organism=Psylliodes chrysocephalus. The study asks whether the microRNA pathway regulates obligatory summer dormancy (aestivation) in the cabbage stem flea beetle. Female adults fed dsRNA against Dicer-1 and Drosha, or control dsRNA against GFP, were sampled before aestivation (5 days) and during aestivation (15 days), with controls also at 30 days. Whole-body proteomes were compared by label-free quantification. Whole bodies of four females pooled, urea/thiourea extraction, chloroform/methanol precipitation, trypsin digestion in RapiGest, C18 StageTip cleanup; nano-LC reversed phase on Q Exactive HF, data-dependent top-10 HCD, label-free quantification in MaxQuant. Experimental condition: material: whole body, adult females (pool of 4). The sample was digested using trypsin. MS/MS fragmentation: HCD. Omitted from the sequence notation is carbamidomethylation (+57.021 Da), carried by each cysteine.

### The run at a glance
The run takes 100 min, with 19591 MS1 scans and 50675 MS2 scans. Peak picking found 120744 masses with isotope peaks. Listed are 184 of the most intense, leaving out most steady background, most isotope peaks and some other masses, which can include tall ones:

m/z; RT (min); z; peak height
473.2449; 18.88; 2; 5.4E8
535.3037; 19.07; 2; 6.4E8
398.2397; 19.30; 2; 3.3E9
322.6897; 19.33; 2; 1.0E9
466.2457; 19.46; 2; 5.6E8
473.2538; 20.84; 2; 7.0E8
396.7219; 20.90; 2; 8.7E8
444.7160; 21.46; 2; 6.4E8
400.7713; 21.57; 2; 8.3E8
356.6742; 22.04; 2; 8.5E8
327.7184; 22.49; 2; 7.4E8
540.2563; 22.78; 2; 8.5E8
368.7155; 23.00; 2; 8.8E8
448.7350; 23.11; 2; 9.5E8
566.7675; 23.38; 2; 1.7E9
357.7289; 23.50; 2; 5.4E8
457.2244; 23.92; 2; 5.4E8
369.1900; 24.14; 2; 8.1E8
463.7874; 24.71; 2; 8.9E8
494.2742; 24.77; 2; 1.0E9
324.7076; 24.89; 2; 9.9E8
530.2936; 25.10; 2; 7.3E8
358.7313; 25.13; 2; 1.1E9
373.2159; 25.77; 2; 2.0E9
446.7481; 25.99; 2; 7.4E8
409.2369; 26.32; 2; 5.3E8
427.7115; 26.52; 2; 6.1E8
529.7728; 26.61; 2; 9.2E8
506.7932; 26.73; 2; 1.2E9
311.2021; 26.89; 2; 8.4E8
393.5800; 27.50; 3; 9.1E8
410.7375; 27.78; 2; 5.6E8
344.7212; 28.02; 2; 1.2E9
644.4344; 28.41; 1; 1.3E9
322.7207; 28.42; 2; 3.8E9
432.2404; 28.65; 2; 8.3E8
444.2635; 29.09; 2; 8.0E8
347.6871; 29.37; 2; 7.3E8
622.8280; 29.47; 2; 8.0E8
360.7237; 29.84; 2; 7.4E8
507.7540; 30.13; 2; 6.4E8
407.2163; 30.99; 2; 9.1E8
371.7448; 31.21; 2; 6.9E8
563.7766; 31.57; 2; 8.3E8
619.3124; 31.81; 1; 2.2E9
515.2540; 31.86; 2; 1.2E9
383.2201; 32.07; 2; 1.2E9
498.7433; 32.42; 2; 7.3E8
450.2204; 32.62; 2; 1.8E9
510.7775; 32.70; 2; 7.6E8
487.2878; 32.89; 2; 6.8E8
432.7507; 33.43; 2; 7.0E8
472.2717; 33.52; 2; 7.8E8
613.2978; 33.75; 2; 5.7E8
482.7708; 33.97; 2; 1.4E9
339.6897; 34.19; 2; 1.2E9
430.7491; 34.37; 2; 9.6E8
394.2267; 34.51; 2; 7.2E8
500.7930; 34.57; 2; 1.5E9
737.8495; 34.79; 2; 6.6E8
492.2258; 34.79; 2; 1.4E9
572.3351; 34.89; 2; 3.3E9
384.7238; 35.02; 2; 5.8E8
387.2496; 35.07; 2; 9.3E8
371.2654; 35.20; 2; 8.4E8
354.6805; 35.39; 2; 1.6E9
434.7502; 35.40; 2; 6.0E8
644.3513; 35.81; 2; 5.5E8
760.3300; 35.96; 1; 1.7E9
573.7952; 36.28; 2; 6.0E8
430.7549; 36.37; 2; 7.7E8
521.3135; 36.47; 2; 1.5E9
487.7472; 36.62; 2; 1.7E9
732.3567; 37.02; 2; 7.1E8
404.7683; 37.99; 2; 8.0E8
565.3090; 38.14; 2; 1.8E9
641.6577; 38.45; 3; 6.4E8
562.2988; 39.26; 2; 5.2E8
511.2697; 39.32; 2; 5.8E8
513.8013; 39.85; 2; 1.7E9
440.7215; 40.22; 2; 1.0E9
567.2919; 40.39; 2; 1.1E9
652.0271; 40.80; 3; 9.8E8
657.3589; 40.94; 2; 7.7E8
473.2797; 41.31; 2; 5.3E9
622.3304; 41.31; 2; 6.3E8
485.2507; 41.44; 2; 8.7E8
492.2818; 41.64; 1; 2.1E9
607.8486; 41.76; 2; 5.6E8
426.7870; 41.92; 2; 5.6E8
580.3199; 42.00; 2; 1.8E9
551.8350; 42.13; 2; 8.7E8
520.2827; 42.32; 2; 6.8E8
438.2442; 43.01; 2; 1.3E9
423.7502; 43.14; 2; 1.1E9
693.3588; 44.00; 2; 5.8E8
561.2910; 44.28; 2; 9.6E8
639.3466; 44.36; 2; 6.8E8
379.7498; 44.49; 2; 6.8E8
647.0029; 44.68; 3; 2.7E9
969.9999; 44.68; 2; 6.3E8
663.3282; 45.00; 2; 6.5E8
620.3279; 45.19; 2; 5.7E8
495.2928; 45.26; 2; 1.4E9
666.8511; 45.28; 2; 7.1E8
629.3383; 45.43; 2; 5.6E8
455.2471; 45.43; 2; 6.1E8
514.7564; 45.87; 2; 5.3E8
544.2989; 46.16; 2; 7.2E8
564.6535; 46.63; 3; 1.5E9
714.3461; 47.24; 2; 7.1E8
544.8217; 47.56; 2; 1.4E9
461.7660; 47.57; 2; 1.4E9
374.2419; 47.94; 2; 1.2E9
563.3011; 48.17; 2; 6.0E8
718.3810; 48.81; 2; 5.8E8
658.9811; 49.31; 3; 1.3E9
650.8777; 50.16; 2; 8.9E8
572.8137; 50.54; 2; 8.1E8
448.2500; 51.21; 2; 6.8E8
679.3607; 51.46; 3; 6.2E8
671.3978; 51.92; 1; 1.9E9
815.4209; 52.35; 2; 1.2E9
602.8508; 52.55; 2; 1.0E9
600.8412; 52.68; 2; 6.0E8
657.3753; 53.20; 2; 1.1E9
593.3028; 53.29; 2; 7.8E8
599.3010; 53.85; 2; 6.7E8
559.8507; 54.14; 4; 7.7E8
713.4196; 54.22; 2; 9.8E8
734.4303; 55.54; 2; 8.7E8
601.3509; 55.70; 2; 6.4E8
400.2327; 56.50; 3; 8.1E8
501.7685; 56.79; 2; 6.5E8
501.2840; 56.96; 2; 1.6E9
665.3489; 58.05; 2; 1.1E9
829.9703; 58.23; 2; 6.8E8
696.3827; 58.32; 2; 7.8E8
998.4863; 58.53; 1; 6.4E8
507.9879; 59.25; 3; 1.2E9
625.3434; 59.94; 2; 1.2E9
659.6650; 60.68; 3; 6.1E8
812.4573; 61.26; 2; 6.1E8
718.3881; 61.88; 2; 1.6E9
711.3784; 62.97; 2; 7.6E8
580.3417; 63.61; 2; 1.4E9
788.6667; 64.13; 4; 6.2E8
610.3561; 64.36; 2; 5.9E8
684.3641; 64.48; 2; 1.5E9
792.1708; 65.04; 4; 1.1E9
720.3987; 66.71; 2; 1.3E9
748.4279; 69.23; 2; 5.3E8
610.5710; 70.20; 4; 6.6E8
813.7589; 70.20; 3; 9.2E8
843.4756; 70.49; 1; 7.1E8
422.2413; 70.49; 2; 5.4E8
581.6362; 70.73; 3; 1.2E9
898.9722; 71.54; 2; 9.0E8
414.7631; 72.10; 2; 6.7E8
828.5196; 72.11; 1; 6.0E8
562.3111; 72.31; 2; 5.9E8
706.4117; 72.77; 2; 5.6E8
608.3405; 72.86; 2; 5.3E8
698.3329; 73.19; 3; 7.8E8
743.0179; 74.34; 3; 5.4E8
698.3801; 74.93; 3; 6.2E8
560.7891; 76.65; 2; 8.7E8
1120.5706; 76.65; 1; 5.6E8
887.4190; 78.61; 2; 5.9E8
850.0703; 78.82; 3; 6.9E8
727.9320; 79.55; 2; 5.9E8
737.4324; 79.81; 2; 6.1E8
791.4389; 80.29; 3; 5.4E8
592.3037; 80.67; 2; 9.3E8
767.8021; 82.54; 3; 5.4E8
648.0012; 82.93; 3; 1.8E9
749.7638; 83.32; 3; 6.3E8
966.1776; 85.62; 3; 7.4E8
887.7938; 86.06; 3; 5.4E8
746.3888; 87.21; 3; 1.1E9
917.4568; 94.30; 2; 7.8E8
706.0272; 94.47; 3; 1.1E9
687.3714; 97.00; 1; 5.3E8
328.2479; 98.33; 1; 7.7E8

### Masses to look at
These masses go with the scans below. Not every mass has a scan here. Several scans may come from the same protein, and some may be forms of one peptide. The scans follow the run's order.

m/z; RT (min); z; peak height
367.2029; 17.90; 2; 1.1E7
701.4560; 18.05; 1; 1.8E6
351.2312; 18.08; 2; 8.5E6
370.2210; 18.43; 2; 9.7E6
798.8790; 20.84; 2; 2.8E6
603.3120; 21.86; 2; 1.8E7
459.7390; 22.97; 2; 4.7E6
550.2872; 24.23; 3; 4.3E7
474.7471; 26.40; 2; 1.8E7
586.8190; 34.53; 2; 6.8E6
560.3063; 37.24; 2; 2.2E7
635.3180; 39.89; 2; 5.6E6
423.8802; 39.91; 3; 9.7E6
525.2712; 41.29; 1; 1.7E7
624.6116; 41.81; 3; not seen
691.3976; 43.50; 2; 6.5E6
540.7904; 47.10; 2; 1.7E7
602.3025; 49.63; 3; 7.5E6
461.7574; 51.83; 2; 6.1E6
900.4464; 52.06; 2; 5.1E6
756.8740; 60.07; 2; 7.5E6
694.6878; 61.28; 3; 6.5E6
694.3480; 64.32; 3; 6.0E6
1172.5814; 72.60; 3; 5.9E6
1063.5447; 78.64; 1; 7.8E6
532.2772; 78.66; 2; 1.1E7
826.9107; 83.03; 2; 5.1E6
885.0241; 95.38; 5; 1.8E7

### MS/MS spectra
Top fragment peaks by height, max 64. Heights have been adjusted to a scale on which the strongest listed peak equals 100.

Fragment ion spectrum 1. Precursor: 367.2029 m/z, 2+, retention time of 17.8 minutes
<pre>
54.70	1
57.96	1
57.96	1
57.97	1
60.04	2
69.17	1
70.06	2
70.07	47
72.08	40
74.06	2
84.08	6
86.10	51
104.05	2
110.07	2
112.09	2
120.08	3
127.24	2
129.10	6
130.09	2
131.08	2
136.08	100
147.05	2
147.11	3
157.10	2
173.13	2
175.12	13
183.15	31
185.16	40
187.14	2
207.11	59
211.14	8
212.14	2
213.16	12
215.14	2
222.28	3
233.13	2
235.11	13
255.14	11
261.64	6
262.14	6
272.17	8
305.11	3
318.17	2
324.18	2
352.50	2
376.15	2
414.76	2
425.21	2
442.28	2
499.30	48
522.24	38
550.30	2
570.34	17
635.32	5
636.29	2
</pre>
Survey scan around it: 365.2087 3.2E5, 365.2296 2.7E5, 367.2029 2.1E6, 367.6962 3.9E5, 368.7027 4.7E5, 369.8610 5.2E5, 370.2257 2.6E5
Assignment: YAGGIPR [confident, 98%]
Fragment annotation:
  70.07 P immonium
  86.10 L/I immonium
  112.09 R-NH3 immonium
  136.08 Y immonium
  175.12 y1+
  183.15 int. IP-CO
  207.11 a2+
  211.14 int. IP
  235.11 b2+
  255.14 y2-NH3+
  272.17 y2+
  442.28 y4+
  499.30 y5+
  570.34 y6+

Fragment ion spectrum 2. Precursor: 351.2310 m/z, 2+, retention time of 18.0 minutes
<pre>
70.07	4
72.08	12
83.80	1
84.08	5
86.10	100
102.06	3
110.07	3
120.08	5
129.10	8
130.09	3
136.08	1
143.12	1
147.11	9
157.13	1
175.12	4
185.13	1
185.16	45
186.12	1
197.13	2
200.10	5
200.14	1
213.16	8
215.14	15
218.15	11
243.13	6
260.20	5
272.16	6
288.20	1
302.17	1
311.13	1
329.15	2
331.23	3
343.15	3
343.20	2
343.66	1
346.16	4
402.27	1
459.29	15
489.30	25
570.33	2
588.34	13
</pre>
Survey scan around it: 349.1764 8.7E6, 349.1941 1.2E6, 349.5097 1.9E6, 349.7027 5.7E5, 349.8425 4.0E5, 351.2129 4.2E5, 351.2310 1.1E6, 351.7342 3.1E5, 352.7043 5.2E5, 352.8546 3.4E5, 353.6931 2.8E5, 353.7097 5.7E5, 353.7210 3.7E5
Assignment: LVSAIAK [confident, 98%]
Fragment annotation:
  72.08 V immonium
  84.08 K-NH3 immonium
  86.10 L/I immonium
  129.10 y1-H2O+
  130.09 y1-NH3+
  147.11 y1+
  157.13 int. AI-CO
  185.13 int. AI
  185.16 a2+
  200.14 y2-H2O+
  213.16 b2+
  218.15 y2+
  272.16 int. SAI
  331.23 y3+
  343.20 int. SAIA
  402.27 y4+
  489.30 y5+

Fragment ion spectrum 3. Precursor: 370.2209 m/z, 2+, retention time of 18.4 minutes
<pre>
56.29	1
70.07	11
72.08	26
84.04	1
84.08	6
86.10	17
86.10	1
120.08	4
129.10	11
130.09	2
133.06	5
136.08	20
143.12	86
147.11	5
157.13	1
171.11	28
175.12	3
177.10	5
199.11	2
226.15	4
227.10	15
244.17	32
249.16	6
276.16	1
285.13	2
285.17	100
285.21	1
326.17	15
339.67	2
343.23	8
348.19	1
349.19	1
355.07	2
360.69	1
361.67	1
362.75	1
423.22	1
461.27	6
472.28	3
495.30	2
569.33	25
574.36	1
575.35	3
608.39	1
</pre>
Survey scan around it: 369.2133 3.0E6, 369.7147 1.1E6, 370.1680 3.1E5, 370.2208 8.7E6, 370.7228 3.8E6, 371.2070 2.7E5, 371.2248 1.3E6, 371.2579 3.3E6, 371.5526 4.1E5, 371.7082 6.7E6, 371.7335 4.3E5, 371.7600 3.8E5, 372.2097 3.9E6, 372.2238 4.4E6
Assignment: AVPEVPK [probable, 85%]
Fragment annotation:
  70.07 P immonium
  72.08 V immonium
  84.04 E-H2O immonium
  84.08 K-NH3 immonium
  129.10 y1-H2O+
  130.09 y1-NH3+
  143.12 a2+
  147.11 y1+
  171.11 b2+
  199.11 int. PE-CO
  226.15 y2-H2O+
  227.10 int. PE
  244.17 y2+
  276.16 y5-H2O++
  285.17 y5++
  326.17 int. VPE
  343.23 y3+
  423.22 int. PEVP
  472.28 y4+
  569.33 y5+

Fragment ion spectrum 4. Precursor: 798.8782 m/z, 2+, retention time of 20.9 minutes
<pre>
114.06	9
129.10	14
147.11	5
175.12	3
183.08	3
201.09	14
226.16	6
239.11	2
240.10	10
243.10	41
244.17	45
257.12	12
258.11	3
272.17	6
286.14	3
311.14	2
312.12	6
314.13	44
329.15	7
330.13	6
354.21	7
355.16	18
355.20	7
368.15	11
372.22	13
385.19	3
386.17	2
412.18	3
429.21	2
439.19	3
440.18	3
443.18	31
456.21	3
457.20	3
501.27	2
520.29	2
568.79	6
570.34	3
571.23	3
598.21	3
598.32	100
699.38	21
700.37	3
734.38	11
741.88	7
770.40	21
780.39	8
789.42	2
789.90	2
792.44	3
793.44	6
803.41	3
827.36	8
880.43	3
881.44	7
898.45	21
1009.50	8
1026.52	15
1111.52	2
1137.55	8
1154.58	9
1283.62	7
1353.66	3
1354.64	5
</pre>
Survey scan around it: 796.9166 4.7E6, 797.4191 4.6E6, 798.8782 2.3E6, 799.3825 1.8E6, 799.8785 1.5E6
Assignment: [Acetyl]-AEAEQQQATPEQPK [confident, 99%]
Fragment annotation:
  114.06 b1+
  129.10 y1-H2O+
  147.11 y1+
  183.08 int. EA-H2O
  201.09 int. EA
  226.16 y2-H2O+
  240.10 int. EQ-H2O
  243.10 b2+
  244.17 y2+
  257.12 int. QQ
  258.11 int. EQ
  286.14 a3+
  311.14 int. AEQ-H2O
  312.12 int. EAE-H2O
  314.13 b3+
  329.15 int. AEQ
  330.13 int. EAE
  354.21 y3-H2O+
  355.16 int. PEQ
  355.20 y3-NH3+
  368.15 int. EQQ-H2O
  372.22 y3+
  385.19 int. QQQ
  386.17 int. EQQ
  429.21 int. QQAT
  443.18 b4+
  456.21 int. TPEQ
  457.20 int. AEQQ
  501.27 y4+
  568.79 y10-H2O++
  571.23 b5+
  598.32 y5+
  770.40 y7+
  827.36 b7+
  881.44 y8-NH3+
  1009.50 y9-NH3+
  1026.52 y9+
  1137.55 y10-NH3+
  1154.58 y10+
  1283.62 y11+

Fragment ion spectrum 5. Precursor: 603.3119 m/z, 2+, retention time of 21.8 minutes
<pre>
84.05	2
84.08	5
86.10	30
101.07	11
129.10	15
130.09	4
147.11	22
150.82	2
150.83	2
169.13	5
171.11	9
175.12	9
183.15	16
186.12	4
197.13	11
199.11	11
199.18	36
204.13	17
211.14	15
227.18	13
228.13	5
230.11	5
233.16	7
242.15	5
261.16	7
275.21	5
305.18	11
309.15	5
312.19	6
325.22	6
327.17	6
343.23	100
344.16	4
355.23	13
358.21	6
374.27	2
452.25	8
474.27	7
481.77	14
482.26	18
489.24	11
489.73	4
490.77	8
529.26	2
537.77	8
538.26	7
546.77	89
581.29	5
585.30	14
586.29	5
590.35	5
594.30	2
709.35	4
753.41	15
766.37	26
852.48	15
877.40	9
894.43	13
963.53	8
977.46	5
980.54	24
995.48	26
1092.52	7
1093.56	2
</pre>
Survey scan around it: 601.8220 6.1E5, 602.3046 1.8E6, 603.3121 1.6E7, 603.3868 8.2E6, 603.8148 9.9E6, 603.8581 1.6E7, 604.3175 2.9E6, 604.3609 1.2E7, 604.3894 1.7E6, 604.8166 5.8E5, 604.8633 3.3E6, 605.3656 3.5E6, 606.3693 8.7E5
Assignment: LPTQGQEFTGK [confident, 99%]
Fragment annotation:
  84.05 E-H2O immonium
  84.08 K-NH3 immonium
  86.10 L/I immonium
  101.07 Q immonium
  129.10 y1-H2O+
  130.09 y1-NH3+
  147.11 y1+
  171.11 int. PT-CO
  183.15 a2+
  186.12 y2-H2O+
  199.11 int. PT
  204.13 y2+
  211.14 b2+
  230.11 int. TQ
  305.18 y3+
  309.15 int. PTQ-H2O
  312.19 b3+
  327.17 int. PTQ
  452.25 y4+
  489.24 y9-H2O++
  489.73 y9-NH3++
  537.77 y10-H2O++
  538.26 y10-NH3++
  546.77 y10++
  581.29 y5+
  594.30 precursor-H2O++
  709.35 y6+
  766.37 y7+
  877.40 y8-NH3+
  894.43 y8+
  995.48 y9+
  1092.52 y10+
Apparently also in the isolation window: IIQVYSEVKK (2+, m/z 603.86): b2+ 227.18, y2+ 275.21, b3+ 355.23, y5+ 590.35, y6+ 753.41, y7+ 852.48, y8+ 980.54

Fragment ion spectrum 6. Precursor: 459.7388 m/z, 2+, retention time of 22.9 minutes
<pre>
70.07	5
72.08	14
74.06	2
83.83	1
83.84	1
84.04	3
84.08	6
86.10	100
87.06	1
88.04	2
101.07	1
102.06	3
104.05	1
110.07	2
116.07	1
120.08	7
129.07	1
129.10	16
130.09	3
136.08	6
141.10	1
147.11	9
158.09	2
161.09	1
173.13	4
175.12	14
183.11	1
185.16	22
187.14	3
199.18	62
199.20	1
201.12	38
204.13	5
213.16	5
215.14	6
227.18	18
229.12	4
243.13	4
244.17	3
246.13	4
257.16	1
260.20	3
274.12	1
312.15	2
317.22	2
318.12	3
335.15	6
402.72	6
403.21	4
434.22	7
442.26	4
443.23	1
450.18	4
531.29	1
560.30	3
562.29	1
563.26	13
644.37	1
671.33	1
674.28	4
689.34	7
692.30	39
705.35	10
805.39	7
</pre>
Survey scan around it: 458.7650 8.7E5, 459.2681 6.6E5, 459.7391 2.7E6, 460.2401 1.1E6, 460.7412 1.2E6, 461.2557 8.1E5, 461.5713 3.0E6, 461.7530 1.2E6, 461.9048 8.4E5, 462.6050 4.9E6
Assignment: LLEEVCR [confident, 98%]
Fragment annotation:
  72.08 V immonium
  84.04 E-H2O immonium
  86.10 L/I immonium
  102.06 E immonium
  158.09 y1-NH3+
  175.12 y1+
  199.18 a2+
  201.12 int. EV-CO
  215.14 int. LE-CO
  227.18 b2+
  229.12 int. EV
  243.13 int. LE
  318.12 y2-NH3+
  335.15 y2+
  434.22 y3+
  563.26 y4+
  692.30 y5+
  805.39 y6+

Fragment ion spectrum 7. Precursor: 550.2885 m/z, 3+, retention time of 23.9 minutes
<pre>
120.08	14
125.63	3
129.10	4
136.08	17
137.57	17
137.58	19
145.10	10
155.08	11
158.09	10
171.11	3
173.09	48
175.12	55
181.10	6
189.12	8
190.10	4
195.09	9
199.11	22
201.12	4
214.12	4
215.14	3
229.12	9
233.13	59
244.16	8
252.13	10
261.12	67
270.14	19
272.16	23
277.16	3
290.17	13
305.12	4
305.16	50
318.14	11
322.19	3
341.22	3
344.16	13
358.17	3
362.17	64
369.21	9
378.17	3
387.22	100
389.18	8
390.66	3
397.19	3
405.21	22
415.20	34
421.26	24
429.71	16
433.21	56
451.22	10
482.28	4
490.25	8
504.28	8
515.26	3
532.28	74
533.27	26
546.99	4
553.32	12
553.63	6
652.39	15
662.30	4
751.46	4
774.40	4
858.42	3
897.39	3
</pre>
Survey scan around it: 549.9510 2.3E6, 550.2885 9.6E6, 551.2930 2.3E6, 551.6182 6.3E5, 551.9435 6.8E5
Assignment: GHNVETCVVVAHLGR isolated at M+1 [unlikely, 35%]
Fragment annotation:
  158.09 y1-NH3+
  175.12 y1+
  195.09 b2+
  277.16 y5++
  390.66 b7-H2O++
  482.28 y4+
  553.32 y5+
  652.39 y6+
  751.46 y7+
  897.39 b8+

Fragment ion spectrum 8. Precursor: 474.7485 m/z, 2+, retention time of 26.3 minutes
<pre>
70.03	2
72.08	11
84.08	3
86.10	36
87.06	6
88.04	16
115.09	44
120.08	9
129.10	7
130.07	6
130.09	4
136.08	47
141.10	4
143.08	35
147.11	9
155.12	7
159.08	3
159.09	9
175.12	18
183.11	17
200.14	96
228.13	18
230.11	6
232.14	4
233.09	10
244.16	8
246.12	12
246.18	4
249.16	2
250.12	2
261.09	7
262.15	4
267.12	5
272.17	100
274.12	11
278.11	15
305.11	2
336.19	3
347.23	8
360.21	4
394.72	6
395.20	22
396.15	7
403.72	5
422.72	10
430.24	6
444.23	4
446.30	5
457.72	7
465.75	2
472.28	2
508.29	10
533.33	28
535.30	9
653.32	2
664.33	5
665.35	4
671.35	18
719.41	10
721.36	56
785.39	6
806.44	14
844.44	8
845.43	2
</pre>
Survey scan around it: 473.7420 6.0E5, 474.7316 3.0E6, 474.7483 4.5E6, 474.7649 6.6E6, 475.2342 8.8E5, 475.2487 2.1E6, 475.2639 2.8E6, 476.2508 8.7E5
Assignment: NLGENFVR [confident, 98%]
Fragment annotation:
  72.08 V immonium
  86.10 L/I immonium
  87.06 a1+
  120.08 F immonium
  175.12 y1+
  200.14 a2+
  228.13 b2+
  535.30 y4+
  664.33 y5+
  721.36 y6+
Apparently also in the isolation window: AASWSVTVK (2+, m/z 474.76): b2+ 143.08, y1+ 147.11, b3+ 230.11, y2+ 246.18, y3+ 347.23, y4+ 446.30, y5+ 533.33, y7+ 806.44

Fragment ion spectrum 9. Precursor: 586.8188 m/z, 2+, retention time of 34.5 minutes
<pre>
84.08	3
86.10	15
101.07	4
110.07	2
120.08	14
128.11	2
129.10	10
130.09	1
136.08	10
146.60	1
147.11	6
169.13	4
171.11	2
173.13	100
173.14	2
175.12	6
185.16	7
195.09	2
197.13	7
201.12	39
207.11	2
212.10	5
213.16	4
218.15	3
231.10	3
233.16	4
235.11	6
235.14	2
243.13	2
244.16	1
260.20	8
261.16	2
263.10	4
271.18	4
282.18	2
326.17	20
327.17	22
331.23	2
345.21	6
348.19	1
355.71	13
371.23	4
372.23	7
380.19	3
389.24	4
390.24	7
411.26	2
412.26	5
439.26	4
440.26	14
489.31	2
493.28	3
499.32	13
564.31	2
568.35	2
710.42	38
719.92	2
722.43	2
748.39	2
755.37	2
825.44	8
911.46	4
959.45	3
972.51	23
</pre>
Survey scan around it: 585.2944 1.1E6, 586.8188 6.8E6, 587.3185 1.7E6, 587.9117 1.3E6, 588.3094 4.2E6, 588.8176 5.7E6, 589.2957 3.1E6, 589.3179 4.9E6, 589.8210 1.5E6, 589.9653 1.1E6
Assignment: TVFDPNPALAK [confident, 99%]
Fragment annotation:
  84.08 K-NH3 immonium
  86.10 L/I immonium
  120.08 F immonium
  129.10 y1-H2O+
  130.09 y1-NH3+
  147.11 y1+
  173.13 a2+
  201.12 b2+
  212.10 int. PN
  218.15 y2+
  235.11 int. FD-CO
  263.10 int. FD
  282.18 int. PAL
  331.23 y3+
  348.19 b3+
  355.71 y7++
  380.19 int. PNPA
  493.28 int. PNPAL
  499.32 y5+
  564.31 int. PNPALA
  710.42 y7+
  825.44 y8+
  972.51 y9+

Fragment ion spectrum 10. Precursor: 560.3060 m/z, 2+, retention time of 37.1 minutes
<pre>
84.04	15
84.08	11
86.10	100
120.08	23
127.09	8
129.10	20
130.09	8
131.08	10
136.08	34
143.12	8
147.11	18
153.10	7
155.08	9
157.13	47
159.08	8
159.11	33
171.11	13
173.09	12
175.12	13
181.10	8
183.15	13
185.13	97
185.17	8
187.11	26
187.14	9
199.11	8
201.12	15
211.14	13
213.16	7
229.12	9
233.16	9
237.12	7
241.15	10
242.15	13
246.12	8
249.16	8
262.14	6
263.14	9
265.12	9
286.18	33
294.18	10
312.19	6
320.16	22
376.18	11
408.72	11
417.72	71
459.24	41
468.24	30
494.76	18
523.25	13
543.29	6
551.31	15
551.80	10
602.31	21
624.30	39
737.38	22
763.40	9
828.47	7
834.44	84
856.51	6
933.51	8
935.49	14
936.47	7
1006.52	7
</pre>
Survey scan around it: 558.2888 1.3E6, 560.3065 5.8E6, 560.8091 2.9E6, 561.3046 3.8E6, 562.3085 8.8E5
Assignment: LATPLTFNDK [confident, 99%]
Fragment annotation:
  84.08 K-NH3 immonium
  86.10 L/I immonium
  120.08 F immonium
  129.10 y1-H2O+
  130.09 y1-NH3+
  147.11 y1+
  155.08 int. AT-H2O
  157.13 a2+
  171.11 int. TP-CO
  173.09 int. AT
  181.10 int. TP-H2O
  183.15 int. PL-CO
  185.13 b2+
  199.11 int. TP
  211.14 int. PL
  262.14 y2+
  286.18 b3+
  294.18 int. TPL-H2O
  312.19 int. TPL
  376.18 y3+
  408.72 y7-H2O++
  417.72 y7++
  459.24 y8-H2O++
  468.24 y8++
  494.76 y9-H2O++
  523.25 y4+
  624.30 y5+
  737.38 y6+
  834.44 y7+
  935.49 y8+
  1006.52 y9+

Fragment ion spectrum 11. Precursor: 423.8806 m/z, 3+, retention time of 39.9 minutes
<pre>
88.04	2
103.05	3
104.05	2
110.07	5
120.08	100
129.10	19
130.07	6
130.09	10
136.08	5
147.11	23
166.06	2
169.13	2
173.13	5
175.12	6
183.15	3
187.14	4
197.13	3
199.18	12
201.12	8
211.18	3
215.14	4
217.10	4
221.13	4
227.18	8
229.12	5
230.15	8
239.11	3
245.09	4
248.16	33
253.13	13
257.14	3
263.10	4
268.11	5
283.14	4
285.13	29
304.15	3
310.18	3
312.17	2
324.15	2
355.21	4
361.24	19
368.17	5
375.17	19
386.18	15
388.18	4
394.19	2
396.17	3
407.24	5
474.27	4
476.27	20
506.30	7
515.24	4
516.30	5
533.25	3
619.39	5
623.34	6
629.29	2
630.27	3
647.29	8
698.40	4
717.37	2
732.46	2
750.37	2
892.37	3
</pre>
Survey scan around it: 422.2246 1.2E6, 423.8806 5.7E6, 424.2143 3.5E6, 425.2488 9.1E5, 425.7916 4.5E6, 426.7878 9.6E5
Assignment: FHTFNFDITK [confident, 99%]
Fragment annotation:
  88.04 D immonium
  110.07 H immonium
  120.08 F immonium
  129.10 y1-H2O+
  130.09 y1-NH3+
  147.11 y1+
  187.14 int. IT-CO
  197.13 int. IT-H2O
  201.12 int. DI-CO
  215.14 int. IT
  229.12 int. DI
  230.15 y2-H2O+
  239.11 int. HT
  248.16 y2+
  257.14 a2+
  263.10 int. FD
  285.13 b2+
  312.17 y5++
  324.15 b5++
  361.24 y3+
  368.17 b3-H2O+
  386.18 b3+
  476.27 y4+
  515.24 b4-H2O+
  533.25 b4+
  623.34 y5+
  647.29 b5+
  892.37 b7-NH3+

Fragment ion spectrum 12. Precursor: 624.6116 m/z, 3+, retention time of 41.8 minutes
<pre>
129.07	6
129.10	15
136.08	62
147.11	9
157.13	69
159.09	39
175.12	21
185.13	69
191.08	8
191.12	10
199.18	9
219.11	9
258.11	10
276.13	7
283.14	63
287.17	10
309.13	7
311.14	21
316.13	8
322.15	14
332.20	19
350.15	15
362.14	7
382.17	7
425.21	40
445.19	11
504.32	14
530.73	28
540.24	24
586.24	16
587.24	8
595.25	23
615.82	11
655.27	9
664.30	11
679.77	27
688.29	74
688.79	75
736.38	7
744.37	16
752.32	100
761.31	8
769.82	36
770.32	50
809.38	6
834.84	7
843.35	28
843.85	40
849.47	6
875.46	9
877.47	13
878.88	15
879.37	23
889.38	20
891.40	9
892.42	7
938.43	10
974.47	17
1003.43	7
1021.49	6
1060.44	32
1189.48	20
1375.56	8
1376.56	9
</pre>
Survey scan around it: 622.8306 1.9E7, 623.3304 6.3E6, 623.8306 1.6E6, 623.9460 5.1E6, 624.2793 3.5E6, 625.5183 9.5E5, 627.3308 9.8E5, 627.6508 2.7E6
Assignment: IAFYWEGNHPDDYSR isolated at M+2 [confident, 99%]
Fragment annotation:
  136.08 Y immonium
  157.13 a2+
  159.09 W immonium
  175.12 y1+
  185.13 b2+
  191.12 int. AF-CO
  219.11 int. AF
  283.14 int. FY-CO
  309.13 int. GNH
  311.14 int. FY
  316.13 int. WE
  322.15 int. YW-CO
  332.20 b3+
  350.15 int. YW
  382.17 int. AFY
  425.21 y3+
  445.19 y7++
  530.73 y9++
  540.24 y4+
  586.24 y10-H2O++
  595.25 y10++
  655.27 y5+
  679.77 y11-NH3++
  688.29 y11++
  688.79 y11++ M+1
  752.32 y6+
  761.31 y12-NH3++
  769.82 y12++
  770.32 y12++ M+1
  834.84 y13-NH3++
  843.35 y13++
  843.85 y13++ M+1
  878.88 y14++
  889.38 y7+
  1003.43 y8+
  1060.44 y9+
  1189.48 y10+
  1375.56 y11+
  1376.56 y11+ M+1

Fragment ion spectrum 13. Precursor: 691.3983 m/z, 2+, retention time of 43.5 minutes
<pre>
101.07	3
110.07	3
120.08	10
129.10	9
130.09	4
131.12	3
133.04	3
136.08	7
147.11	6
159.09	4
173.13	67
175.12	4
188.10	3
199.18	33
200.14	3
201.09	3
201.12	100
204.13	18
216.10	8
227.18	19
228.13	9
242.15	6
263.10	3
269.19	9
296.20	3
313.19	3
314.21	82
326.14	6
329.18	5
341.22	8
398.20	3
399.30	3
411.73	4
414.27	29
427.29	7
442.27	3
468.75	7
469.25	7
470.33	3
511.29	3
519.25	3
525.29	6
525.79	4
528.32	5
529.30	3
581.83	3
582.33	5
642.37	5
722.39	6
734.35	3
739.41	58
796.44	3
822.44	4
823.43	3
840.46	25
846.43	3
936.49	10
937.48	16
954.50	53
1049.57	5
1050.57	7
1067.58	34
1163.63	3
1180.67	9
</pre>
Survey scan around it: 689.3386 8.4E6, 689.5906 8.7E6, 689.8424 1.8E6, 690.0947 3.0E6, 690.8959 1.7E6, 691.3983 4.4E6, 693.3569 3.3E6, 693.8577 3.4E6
Assignment: SIIINTPNNPLGK isolated at M+1 [confident, 99%]
Fragment annotation:
  129.10 y1-H2O+
  130.09 y1-NH3+
  147.11 y1+
  173.13 a2+
  188.10 int. NT-CO
  199.18 int. II-CO
  200.14 int. IN-CO
  201.12 b2+
  204.13 y2+
  216.10 int. NT
  227.18 int. II
  228.13 int. IN
  296.20 b3-H2O+
  314.21 b3+
  326.14 int. PNN
  329.18 int. INT
  341.22 int. IIN
  399.30 a4+
  411.73 y8-H2O++
  414.27 y4+
  427.29 b4+
  442.27 int. IINT
  468.75 y9-H2O++
  469.25 y9-NH3++
  511.29 y5-NH3+
  525.29 y10-H2O++
  525.79 y10-NH3++
  528.32 y5+
  581.83 y11-H2O++
  582.33 y11-H2O++ M+1
  722.39 y7-NH3+
  739.41 y7+
  822.44 y8-H2O+
  823.43 y8-NH3+
  840.46 y8+
  936.49 y9-H2O+
  937.48 y9-NH3+
  954.50 y9+
  1049.57 y10-H2O+
  1050.57 y10-H2O+ M+1
  1067.58 y10+
  1180.67 y11+

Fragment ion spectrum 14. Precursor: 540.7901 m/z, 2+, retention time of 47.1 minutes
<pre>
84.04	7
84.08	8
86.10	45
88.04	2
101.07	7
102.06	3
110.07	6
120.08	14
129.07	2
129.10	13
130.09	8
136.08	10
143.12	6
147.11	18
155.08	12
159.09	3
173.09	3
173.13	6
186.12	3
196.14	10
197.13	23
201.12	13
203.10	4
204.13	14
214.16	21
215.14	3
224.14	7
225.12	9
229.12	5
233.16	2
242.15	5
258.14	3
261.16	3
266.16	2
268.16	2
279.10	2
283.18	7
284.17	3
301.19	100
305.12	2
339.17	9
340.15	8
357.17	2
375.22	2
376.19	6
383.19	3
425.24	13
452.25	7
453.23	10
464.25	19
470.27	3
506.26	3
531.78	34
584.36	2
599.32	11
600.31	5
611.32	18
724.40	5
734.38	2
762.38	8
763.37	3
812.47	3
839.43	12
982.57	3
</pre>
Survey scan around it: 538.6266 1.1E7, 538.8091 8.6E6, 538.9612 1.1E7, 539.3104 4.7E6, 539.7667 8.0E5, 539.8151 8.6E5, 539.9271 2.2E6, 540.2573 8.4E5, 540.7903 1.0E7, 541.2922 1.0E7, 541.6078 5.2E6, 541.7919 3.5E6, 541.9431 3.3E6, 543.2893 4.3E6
Assignment: QLDIFYPGK [confident, 99%]
Fragment annotation:
  84.04 Q-NH3 immonium
  84.08 K-NH3 immonium
  86.10 L/I immonium
  88.04 D immonium
  101.07 a1+
  120.08 F immonium
  129.10 y1-H2O+
  130.09 y1-NH3+
  136.08 Y immonium
  147.11 y1+
  155.08 int. PG
  186.12 y2-H2O+
  201.12 int. LD-CO
  204.13 y2+
  214.16 a2+
  224.14 b2-H2O+
  225.12 b2-NH3+
  229.12 int. LD
  233.16 int. IF-CO
  242.15 b2+
  261.16 int. IF
  283.18 y3-H2O+
  301.19 y3+
  339.17 b3-H2O+
  340.15 b3-NH3+
  357.17 b3+
  376.19 int. DIF
  452.25 b4-H2O+
  453.23 b4-NH3+
  464.25 y4+
  531.78 precursor-H2O++
  599.32 b5-H2O+
  611.32 y5+
  724.40 y6+
  762.38 b6-H2O+
  839.43 y7+

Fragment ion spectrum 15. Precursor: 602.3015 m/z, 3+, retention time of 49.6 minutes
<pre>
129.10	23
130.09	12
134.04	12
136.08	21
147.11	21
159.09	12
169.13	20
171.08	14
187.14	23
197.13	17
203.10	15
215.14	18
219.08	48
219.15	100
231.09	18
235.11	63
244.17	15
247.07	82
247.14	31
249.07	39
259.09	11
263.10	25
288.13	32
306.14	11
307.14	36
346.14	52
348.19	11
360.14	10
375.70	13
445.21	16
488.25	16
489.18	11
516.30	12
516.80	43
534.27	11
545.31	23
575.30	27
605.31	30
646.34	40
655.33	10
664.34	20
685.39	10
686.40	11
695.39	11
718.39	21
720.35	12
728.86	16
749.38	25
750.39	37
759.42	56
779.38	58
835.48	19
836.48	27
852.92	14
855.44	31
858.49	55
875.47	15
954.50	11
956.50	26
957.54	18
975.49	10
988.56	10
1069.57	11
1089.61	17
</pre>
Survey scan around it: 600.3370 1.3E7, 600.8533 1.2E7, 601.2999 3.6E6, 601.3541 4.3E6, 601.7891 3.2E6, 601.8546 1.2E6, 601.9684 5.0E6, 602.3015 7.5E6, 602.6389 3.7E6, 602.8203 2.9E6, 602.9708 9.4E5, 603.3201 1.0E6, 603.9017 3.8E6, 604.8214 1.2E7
Assignment: VFTEEELTHIANLCK isolated at M+1 [confident, 99%]
Fragment annotation:
  129.10 y1-H2O+
  130.09 y1-NH3+
  147.11 y1+
  219.15 a2+
  247.14 b2+
  307.14 y2+
  348.19 b3+
  360.14 int. TEE
  489.18 int. TEEE
  534.27 y4+
  605.31 y5+
  655.33 y11-H2O++
  664.34 y11++
  718.39 y6+
  728.86 y12++
  749.38 b13++
  779.38 y13++
  852.92 y14++
  855.44 y7+
  956.50 y8+

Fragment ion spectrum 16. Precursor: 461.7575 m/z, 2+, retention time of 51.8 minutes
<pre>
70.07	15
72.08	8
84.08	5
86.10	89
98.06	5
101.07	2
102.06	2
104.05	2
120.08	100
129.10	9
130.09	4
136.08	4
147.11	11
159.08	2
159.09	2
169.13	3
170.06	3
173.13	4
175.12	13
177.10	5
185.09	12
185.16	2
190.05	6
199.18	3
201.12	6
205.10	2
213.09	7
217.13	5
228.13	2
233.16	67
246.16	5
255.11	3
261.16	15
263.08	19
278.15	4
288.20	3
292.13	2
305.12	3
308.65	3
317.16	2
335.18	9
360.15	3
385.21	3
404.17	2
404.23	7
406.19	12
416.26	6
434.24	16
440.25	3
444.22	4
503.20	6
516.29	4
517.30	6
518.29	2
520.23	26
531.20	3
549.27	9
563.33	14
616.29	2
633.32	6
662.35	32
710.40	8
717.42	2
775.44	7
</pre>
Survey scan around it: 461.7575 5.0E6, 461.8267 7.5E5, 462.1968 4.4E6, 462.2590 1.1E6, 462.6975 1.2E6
Assignment: FLLDVGMK [confident, 99%]
Fragment annotation:
  72.08 V immonium
  84.08 K-NH3 immonium
  86.10 L/I immonium
  104.05 M immonium
  120.08 F immonium
  129.10 y1-H2O+
  130.09 y1-NH3+
  147.11 y1+
  233.16 a2+
  261.16 b2+
  278.15 y2+
  335.18 y3+
  385.21 int. LDVG
  434.24 y4+
  549.27 y5+
  662.35 y6+
  775.44 y7+

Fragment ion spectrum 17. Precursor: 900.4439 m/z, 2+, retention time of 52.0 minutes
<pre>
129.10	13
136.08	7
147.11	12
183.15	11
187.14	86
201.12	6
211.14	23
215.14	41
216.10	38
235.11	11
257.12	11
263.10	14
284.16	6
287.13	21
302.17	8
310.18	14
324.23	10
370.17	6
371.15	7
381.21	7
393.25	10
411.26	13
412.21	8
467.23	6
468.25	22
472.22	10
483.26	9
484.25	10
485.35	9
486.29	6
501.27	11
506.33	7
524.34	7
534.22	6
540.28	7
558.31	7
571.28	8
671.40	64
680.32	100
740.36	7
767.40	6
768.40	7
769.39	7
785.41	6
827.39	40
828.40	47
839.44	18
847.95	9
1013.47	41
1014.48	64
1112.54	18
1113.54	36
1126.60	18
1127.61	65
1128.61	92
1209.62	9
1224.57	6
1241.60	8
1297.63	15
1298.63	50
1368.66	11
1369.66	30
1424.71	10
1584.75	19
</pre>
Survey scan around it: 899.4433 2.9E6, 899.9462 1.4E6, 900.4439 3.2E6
Assignment: DFIGSAGMCFTQPLKK [probable, 90%]
Fragment annotation:
  129.10 y1-H2O+
  147.11 y1+
  235.11 a2+
  263.10 b2+
  485.35 y4+
  769.39 y14++
  827.39 b15++
  1209.62 y10+
  1424.71 y13+

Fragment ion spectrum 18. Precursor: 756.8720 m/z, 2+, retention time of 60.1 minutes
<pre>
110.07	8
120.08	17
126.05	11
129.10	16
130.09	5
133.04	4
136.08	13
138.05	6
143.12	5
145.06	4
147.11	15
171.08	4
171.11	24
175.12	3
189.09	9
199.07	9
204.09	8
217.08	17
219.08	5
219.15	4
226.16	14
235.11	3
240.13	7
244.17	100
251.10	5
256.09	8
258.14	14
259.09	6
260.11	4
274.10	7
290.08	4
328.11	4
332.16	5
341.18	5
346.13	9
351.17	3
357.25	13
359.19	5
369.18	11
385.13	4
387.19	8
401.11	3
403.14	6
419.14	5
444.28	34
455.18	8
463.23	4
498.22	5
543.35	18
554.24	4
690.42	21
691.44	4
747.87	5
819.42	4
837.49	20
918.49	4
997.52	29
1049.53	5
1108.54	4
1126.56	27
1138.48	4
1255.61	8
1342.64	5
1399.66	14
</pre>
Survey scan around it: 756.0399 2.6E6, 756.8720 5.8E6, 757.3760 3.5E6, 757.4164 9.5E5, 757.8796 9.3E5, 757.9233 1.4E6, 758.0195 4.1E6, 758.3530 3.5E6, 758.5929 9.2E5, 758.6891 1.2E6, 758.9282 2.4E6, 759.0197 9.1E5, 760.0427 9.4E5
Assignment: LGSEECFFVSLPK [confident, 99%]
Fragment annotation:
  120.08 F immonium
  129.10 y1-H2O+
  130.09 y1-NH3+
  133.04 C(cam) immonium
  143.12 a2+
  145.06 int. GS
  147.11 y1+
  171.11 b2+
  189.09 int. SE-CO
  199.07 int. SE-H2O
  217.08 int. SE
  226.16 y2-H2O+
  240.13 b3-H2O+
  244.17 y2+
  256.09 int. GSE-H2O
  258.14 b3+
  259.09 int. EE
  274.10 int. GSE
  290.08 int. EC
  357.25 y3+
  359.19 a4+
  369.18 b4-H2O+
  387.19 b4+
  403.14 int. GSEE
  444.28 y4+
  455.18 int. CFF
  498.22 b5-H2O+
  543.35 y5+
  554.24 int. CFFV
  690.42 y6+
  747.87 precursor-H2O++
  837.49 y7+
  997.52 y8+
  1108.54 y9-H2O+
  1126.56 y9+
  1138.48 b10-H2O+
  1255.61 y10+
  1342.64 y11+
  1399.66 y12+

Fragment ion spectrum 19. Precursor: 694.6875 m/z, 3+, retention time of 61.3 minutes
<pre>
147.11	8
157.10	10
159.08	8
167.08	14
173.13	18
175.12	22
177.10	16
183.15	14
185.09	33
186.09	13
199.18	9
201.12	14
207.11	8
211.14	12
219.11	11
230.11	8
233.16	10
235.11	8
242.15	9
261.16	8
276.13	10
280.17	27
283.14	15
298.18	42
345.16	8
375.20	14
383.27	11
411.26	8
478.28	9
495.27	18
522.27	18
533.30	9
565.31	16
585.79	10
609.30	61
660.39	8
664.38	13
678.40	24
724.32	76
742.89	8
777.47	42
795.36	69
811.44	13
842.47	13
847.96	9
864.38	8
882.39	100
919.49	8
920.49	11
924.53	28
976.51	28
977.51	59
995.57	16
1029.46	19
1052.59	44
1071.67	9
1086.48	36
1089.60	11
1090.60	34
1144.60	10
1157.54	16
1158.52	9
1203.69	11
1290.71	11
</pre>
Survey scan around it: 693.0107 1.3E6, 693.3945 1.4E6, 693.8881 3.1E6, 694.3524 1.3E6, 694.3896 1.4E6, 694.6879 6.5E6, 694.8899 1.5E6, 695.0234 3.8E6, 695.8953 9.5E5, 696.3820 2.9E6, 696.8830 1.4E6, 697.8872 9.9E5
Assignment: IGAVHSLVFAGFSADSFAER isolated at M+1 [confident, 99%]
Fragment annotation:
  159.08 int. SA
  173.13 int. SL-CO
  175.12 y1+
  201.12 int. SL
  207.11 int. FS-CO
  219.11 int. FA
  235.11 int. FS
  242.15 b3+
  276.13 int. FAG
  375.20 y3+
  478.28 b5+
  522.27 y4+
  565.31 b6+
  609.30 y5+
  660.39 b7-H2O+
  678.40 b7+
  724.32 y6+
  777.47 b8+
  795.36 y7+
  864.38 y8-H2O+
  882.39 y8+
  924.53 b9+
  995.57 b10+
  1029.46 y9+
  1052.59 b11+
  1086.48 y10+

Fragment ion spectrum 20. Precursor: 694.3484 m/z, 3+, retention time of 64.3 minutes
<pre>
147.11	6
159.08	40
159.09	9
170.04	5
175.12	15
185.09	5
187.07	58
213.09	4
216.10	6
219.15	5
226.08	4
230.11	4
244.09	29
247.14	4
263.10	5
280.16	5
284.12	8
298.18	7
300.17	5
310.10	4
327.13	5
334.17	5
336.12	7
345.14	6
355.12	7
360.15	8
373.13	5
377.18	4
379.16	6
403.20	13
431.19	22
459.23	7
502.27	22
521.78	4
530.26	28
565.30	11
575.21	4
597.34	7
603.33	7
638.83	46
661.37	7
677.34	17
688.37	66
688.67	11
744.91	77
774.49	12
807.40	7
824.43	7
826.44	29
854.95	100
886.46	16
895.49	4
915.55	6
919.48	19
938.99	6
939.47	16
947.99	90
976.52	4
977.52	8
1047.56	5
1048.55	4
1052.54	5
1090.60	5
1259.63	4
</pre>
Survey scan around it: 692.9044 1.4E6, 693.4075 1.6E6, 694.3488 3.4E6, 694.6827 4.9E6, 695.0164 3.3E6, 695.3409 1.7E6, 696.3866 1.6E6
Assignment: GEGEGYLVFSRPWPSLMR [confident, 99%]
Fragment annotation:
  159.08 a2+
  159.09 W immonium
  175.12 y1+
  185.09 int. PS
  187.07 b2+
  216.10 a3+
  219.15 int. VF-CO
  226.08 b3-H2O+
  244.09 b3+
  247.14 int. VF
  280.16 int. PSL-H2O
  298.18 int. PSL
  334.17 int. GYL
  345.14 a4+
  355.12 b4-H2O+
  373.13 b4+
  521.78 y8++
  565.30 y9++
  575.21 b6-H2O+
  603.33 y5+
  638.83 y10++
  688.37 y11++
  688.67 precursor-NH3+++
  744.91 y12++
  826.44 y13++
  854.95 y14++
  886.46 y7+
  919.48 y15++
  938.99 y16-H2O++
  939.47 y16-NH3++
  947.99 y16++
  1259.63 y10-NH3+

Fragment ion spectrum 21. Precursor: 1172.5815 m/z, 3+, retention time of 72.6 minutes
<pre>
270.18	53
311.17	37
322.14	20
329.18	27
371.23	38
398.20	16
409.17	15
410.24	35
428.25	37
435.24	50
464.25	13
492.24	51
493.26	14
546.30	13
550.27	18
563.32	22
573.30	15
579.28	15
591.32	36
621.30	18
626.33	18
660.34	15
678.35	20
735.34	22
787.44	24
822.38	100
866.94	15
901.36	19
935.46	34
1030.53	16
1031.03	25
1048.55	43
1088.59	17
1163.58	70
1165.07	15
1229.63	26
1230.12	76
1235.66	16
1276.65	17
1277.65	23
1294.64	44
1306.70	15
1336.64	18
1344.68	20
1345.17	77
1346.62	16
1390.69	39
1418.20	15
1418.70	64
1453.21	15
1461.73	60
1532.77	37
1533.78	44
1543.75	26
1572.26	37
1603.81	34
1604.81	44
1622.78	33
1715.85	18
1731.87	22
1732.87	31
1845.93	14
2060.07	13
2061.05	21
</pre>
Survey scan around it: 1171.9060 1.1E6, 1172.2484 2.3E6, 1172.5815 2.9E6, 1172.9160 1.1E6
Assignment: AVVTGYSFTEDPSVN[Deamidated]TLQAAANLDLISNADCKK isolated at M+2 [possible, 40%]; or AVVTGYSFTEDPSVNTLQ[Deamidated]AAANLDLISNADCKK isolated at M+2 [unlikely, 35%]; or AVVTGYSFTEDPSVNTLQAAANLDLISNADCKK isolated at M+3 [unlikely, 10%]
The 1 Da shift has two readings: isotope or deamidation.
Fragment annotation, assuming the first:
  270.18 b3+
  322.14 int. TGY
  371.23 b4+
  409.17 int. TGYS
  410.24 b5-H2O+
  428.25 b5+
  435.24 y3+
  550.27 y4+
  563.32 a6+
  573.30 b6-H2O+
  591.32 b6+
  621.30 y5+
  660.34 b7-H2O+
  678.35 b7+
  735.34 y6+
  822.38 y7+
  935.46 y8+
  1030.53 y9-H2O+
  1031.03 y19++
  1048.55 y9+
  1163.58 y10+
  1230.12 y23++
  1276.65 y11+
  1277.65 y11+ M+1
  1294.64 y24++
  1336.64 y25-NH3++
  1345.17 y25++
  1390.69 y12+
  1418.70 y26++
  1453.21 y27-H2O++
  1461.73 y13+
  1532.77 y14+
  1533.78 y14+ M+1
  1543.75 y28++
  1572.26 y29++
  1603.81 y15+
  1604.81 y15+ M+1
  1622.78 y30++
  1731.87 y16+
  1732.87 y16+ M+1
  2061.05 y19+

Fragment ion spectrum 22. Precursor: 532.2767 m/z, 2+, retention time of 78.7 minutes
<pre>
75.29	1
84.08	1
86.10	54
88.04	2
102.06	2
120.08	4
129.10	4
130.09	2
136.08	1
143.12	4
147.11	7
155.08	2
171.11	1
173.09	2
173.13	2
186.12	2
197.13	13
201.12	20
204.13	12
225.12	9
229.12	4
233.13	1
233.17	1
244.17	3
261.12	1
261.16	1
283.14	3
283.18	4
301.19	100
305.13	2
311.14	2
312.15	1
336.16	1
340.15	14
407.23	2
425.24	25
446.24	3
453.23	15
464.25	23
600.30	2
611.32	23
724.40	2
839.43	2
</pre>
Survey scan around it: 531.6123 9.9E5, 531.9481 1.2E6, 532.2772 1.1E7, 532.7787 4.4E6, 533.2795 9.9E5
Against scan 14, this peptide measures about 17.03 Da lighter. The peaks in common include scan 14's y1+, y2+, y3+, y4+, y5+, y6+ and y7+. Moved by the same mass: scan 14's b2+ to 225.12, b3+ to 340.15.
Assignment: [Gln->pyro-Glu]-QLDIFYPGK [confident, 99%]
Fragment annotation:
  84.08 K-NH3 immonium
  86.10 L/I immonium
  88.04 D immonium
  120.08 F immonium
  129.10 y1-H2O+
  130.09 y1-NH3+
  136.08 Y immonium
  147.11 y1+
  155.08 int. PG
  186.12 y2-H2O+
  197.13 a2+
  201.12 int. LD-CO
  204.13 y2+
  225.12 b2+
  229.12 int. LD
  233.13 int. YP-CO
  233.17 int. IF-CO
  261.12 int. YP
  261.16 int. IF
  283.14 int. FY-CO
  283.18 y3-H2O+
  301.19 y3+
  311.14 int. FY
  312.15 a3+
  340.15 b3+
  425.24 a4+
  446.24 y4-H2O+
  453.23 b4+
  464.25 y4+
  600.30 b5+
  611.32 y5+
  724.40 y6+
  839.43 y7+

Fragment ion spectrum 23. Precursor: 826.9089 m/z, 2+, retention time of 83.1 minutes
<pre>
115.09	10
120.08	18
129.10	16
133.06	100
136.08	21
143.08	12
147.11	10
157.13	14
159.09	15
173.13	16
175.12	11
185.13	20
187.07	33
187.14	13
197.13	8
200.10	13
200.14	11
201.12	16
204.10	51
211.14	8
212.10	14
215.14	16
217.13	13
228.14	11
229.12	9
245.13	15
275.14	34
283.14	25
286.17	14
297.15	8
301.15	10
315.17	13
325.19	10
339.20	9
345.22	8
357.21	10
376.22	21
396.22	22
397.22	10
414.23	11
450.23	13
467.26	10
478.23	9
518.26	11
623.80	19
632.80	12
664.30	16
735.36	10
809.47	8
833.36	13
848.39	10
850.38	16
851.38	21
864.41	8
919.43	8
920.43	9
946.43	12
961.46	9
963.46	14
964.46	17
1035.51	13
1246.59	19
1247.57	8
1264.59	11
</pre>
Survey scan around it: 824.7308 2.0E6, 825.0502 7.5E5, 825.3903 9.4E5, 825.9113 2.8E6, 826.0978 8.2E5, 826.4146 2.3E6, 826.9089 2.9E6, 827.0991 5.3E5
Assignment: LSNYADWIAQ[Deamidated]TIAAN isolated at M+1 [likely, 80%]; or LSNYADWIAQTIAAN isolated at M+2 [unlikely, 10%]
The 1 Da shift has two readings: isotope or deamidation.
Fragment annotation, assuming the first:
  115.09 int. AA-CO
  133.06 y1+
  136.08 Y immonium
  143.08 int. AA
  157.13 int. IA-CO
  159.09 W immonium
  173.13 a2+
  185.13 int. IA
  187.07 y2-NH3+
  187.14 int. TI-CO
  197.13 int. TI-H2O
  201.12 b2+
  204.10 y2+
  215.14 int. TI
  275.14 y3+
  286.17 int. TIA
  297.15 b3-H2O+
  315.17 b3+
  357.21 int. TIAA
  450.23 a4+
  478.23 b4+
  664.30 b6+
  850.38 b7+
  851.38 b7+ M+1
  946.43 b8-NH3+
  963.46 b8+
  964.46 b8+ M+1
  1247.57 b11-NH3+
  1264.59 b11+

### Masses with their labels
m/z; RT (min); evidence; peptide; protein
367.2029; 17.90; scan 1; YAGGIPR; Aminotransferase class I/classII large domain-containing protein (A0A9P0G679)
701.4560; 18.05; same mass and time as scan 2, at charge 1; LVSAIAK; Aminotransferase class I/classII large domain-containing protein (A0A9P0G679)
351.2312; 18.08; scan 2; LVSAIAK; Aminotransferase class I/classII large domain-containing protein (A0A9P0G679)
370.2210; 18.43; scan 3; AVPEVPK; a variant or close relative of Cold-shock domain-containing protein (A0A9P0CRX9)
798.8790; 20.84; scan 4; [Acetyl]-AEAEQQQATPEQPK; Cold-shock domain-containing protein (A0A9P0CRX9)
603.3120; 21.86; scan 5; LPTQGQEFTGK; Peptidase S1 domain-containing protein (A0A9P0CHU8)
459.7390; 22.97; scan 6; LLEEVCR; Acetyl-coenzyme A synthetase (A0A9P0D102)
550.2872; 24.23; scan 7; GHNVETCVVVAHLGR isolated at M+1 (only a guess); Acetyl-coenzyme A synthetase (A0A9P0D102), if the peptide is right
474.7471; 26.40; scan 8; NLGENFVR; Aminotransferase class I/classII large domain-containing protein (A0A9P0G679)
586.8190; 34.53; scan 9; TVFDPNPALAK; Acetyl-coenzyme A synthetase (A0A9P0D102)
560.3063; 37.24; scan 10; LATPLTFNDK; a variant or close relative of Peptidase S1 domain-containing protein (A0A9P0CHU8)
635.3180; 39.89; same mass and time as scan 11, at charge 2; FHTFNFDITK; Acetyl-coenzyme A synthetase (A0A9P0D102)
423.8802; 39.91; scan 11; FHTFNFDITK; Acetyl-coenzyme A synthetase (A0A9P0D102)
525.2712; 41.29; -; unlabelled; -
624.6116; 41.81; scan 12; IAFYWEGNHPDDYSR isolated at M+2; Acetyl-coenzyme A synthetase (A0A9P0D102)
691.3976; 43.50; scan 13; SIIINTPNNPLGK isolated at M+1; Aminotransferase class I/classII large domain-containing protein (A0A9P0G679)
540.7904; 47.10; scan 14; QLDIFYPGK; Peptidase S1 domain-containing protein (A0A9P0CHU8)
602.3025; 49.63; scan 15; VFTEEELTHIANLCK isolated at M+1; Aminotransferase class I/classII large domain-containing protein (A0A9P0G679)
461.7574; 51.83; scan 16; FLLDVGMK; Aminotransferase class I/classII large domain-containing protein (A0A9P0G679)
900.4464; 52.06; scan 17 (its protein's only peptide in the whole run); DFIGSAGMCFTQPLKK; Endophilin-A (A0A9P0CEV9) (rests on one peptide)
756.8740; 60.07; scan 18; LGSEECFFVSLPK; Aminotransferase class I/classII large domain-containing protein (A0A9P0G679)
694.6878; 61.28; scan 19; IGAVHSLVFAGFSADSFAER isolated at M+1; Acetyl-coenzyme A synthetase (A0A9P0D102)
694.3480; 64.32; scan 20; GEGEGYLVFSRPWPSLMR; Acetyl-coenzyme A synthetase (A0A9P0D102)
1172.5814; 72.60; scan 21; AVVTGYSFTEDPSVN[Deamidated]TLQAAANLDLISNADCKK isolated at M+2 (uncertain); Peptidase S1 domain-containing protein (A0A9P0CHU8)
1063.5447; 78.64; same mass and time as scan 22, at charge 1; [Gln->pyro-Glu]-QLDIFYPGK; Peptidase S1 domain-containing protein (A0A9P0CHU8)
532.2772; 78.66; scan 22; [Gln->pyro-Glu]-QLDIFYPGK; Peptidase S1 domain-containing protein (A0A9P0CHU8)
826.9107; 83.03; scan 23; LSNYADWIAQ[Deamidated]TIAAN isolated at M+1 (uncertain); Peptidase S1 domain-containing protein (A0A9P0CHU8)
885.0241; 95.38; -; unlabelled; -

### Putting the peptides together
- Scans 1, 2, 8, 13, 15, 16 and 18: 7 peptides of Aminotransferase class I/classII large domain-containing protein (PSYICH_LOCUS2442, A0A9P0G679). These scans cover residues 108-114, 170-176, 212-239, 334-346, 358-365 and 425-432 of its 457 residues.
- Scans 3 and 4: 2 peptides of Cold-shock domain-containing protein (PSYICH_LOCUS6007, A0A9P0CRX9) or of its close relatives.
- Scans 5, 10, 14, 21, 22 and 23: 5 peptides of Peptidase S1 domain-containing protein (PSYICH_LOCUS1831, A0A9P0CHU8) or of its close relatives.
- Scans 6, 9, 11, 12, 19 and 20: 6 peptides of Acetyl-coenzyme A synthetase (PSYICH_LOCUS9216, A0A9P0D102). These scans cover residues 6-16, 59-68, 100-114, 120-126, 162-181 and 479-496 of its 669 residues. Scan 7 may belong here too.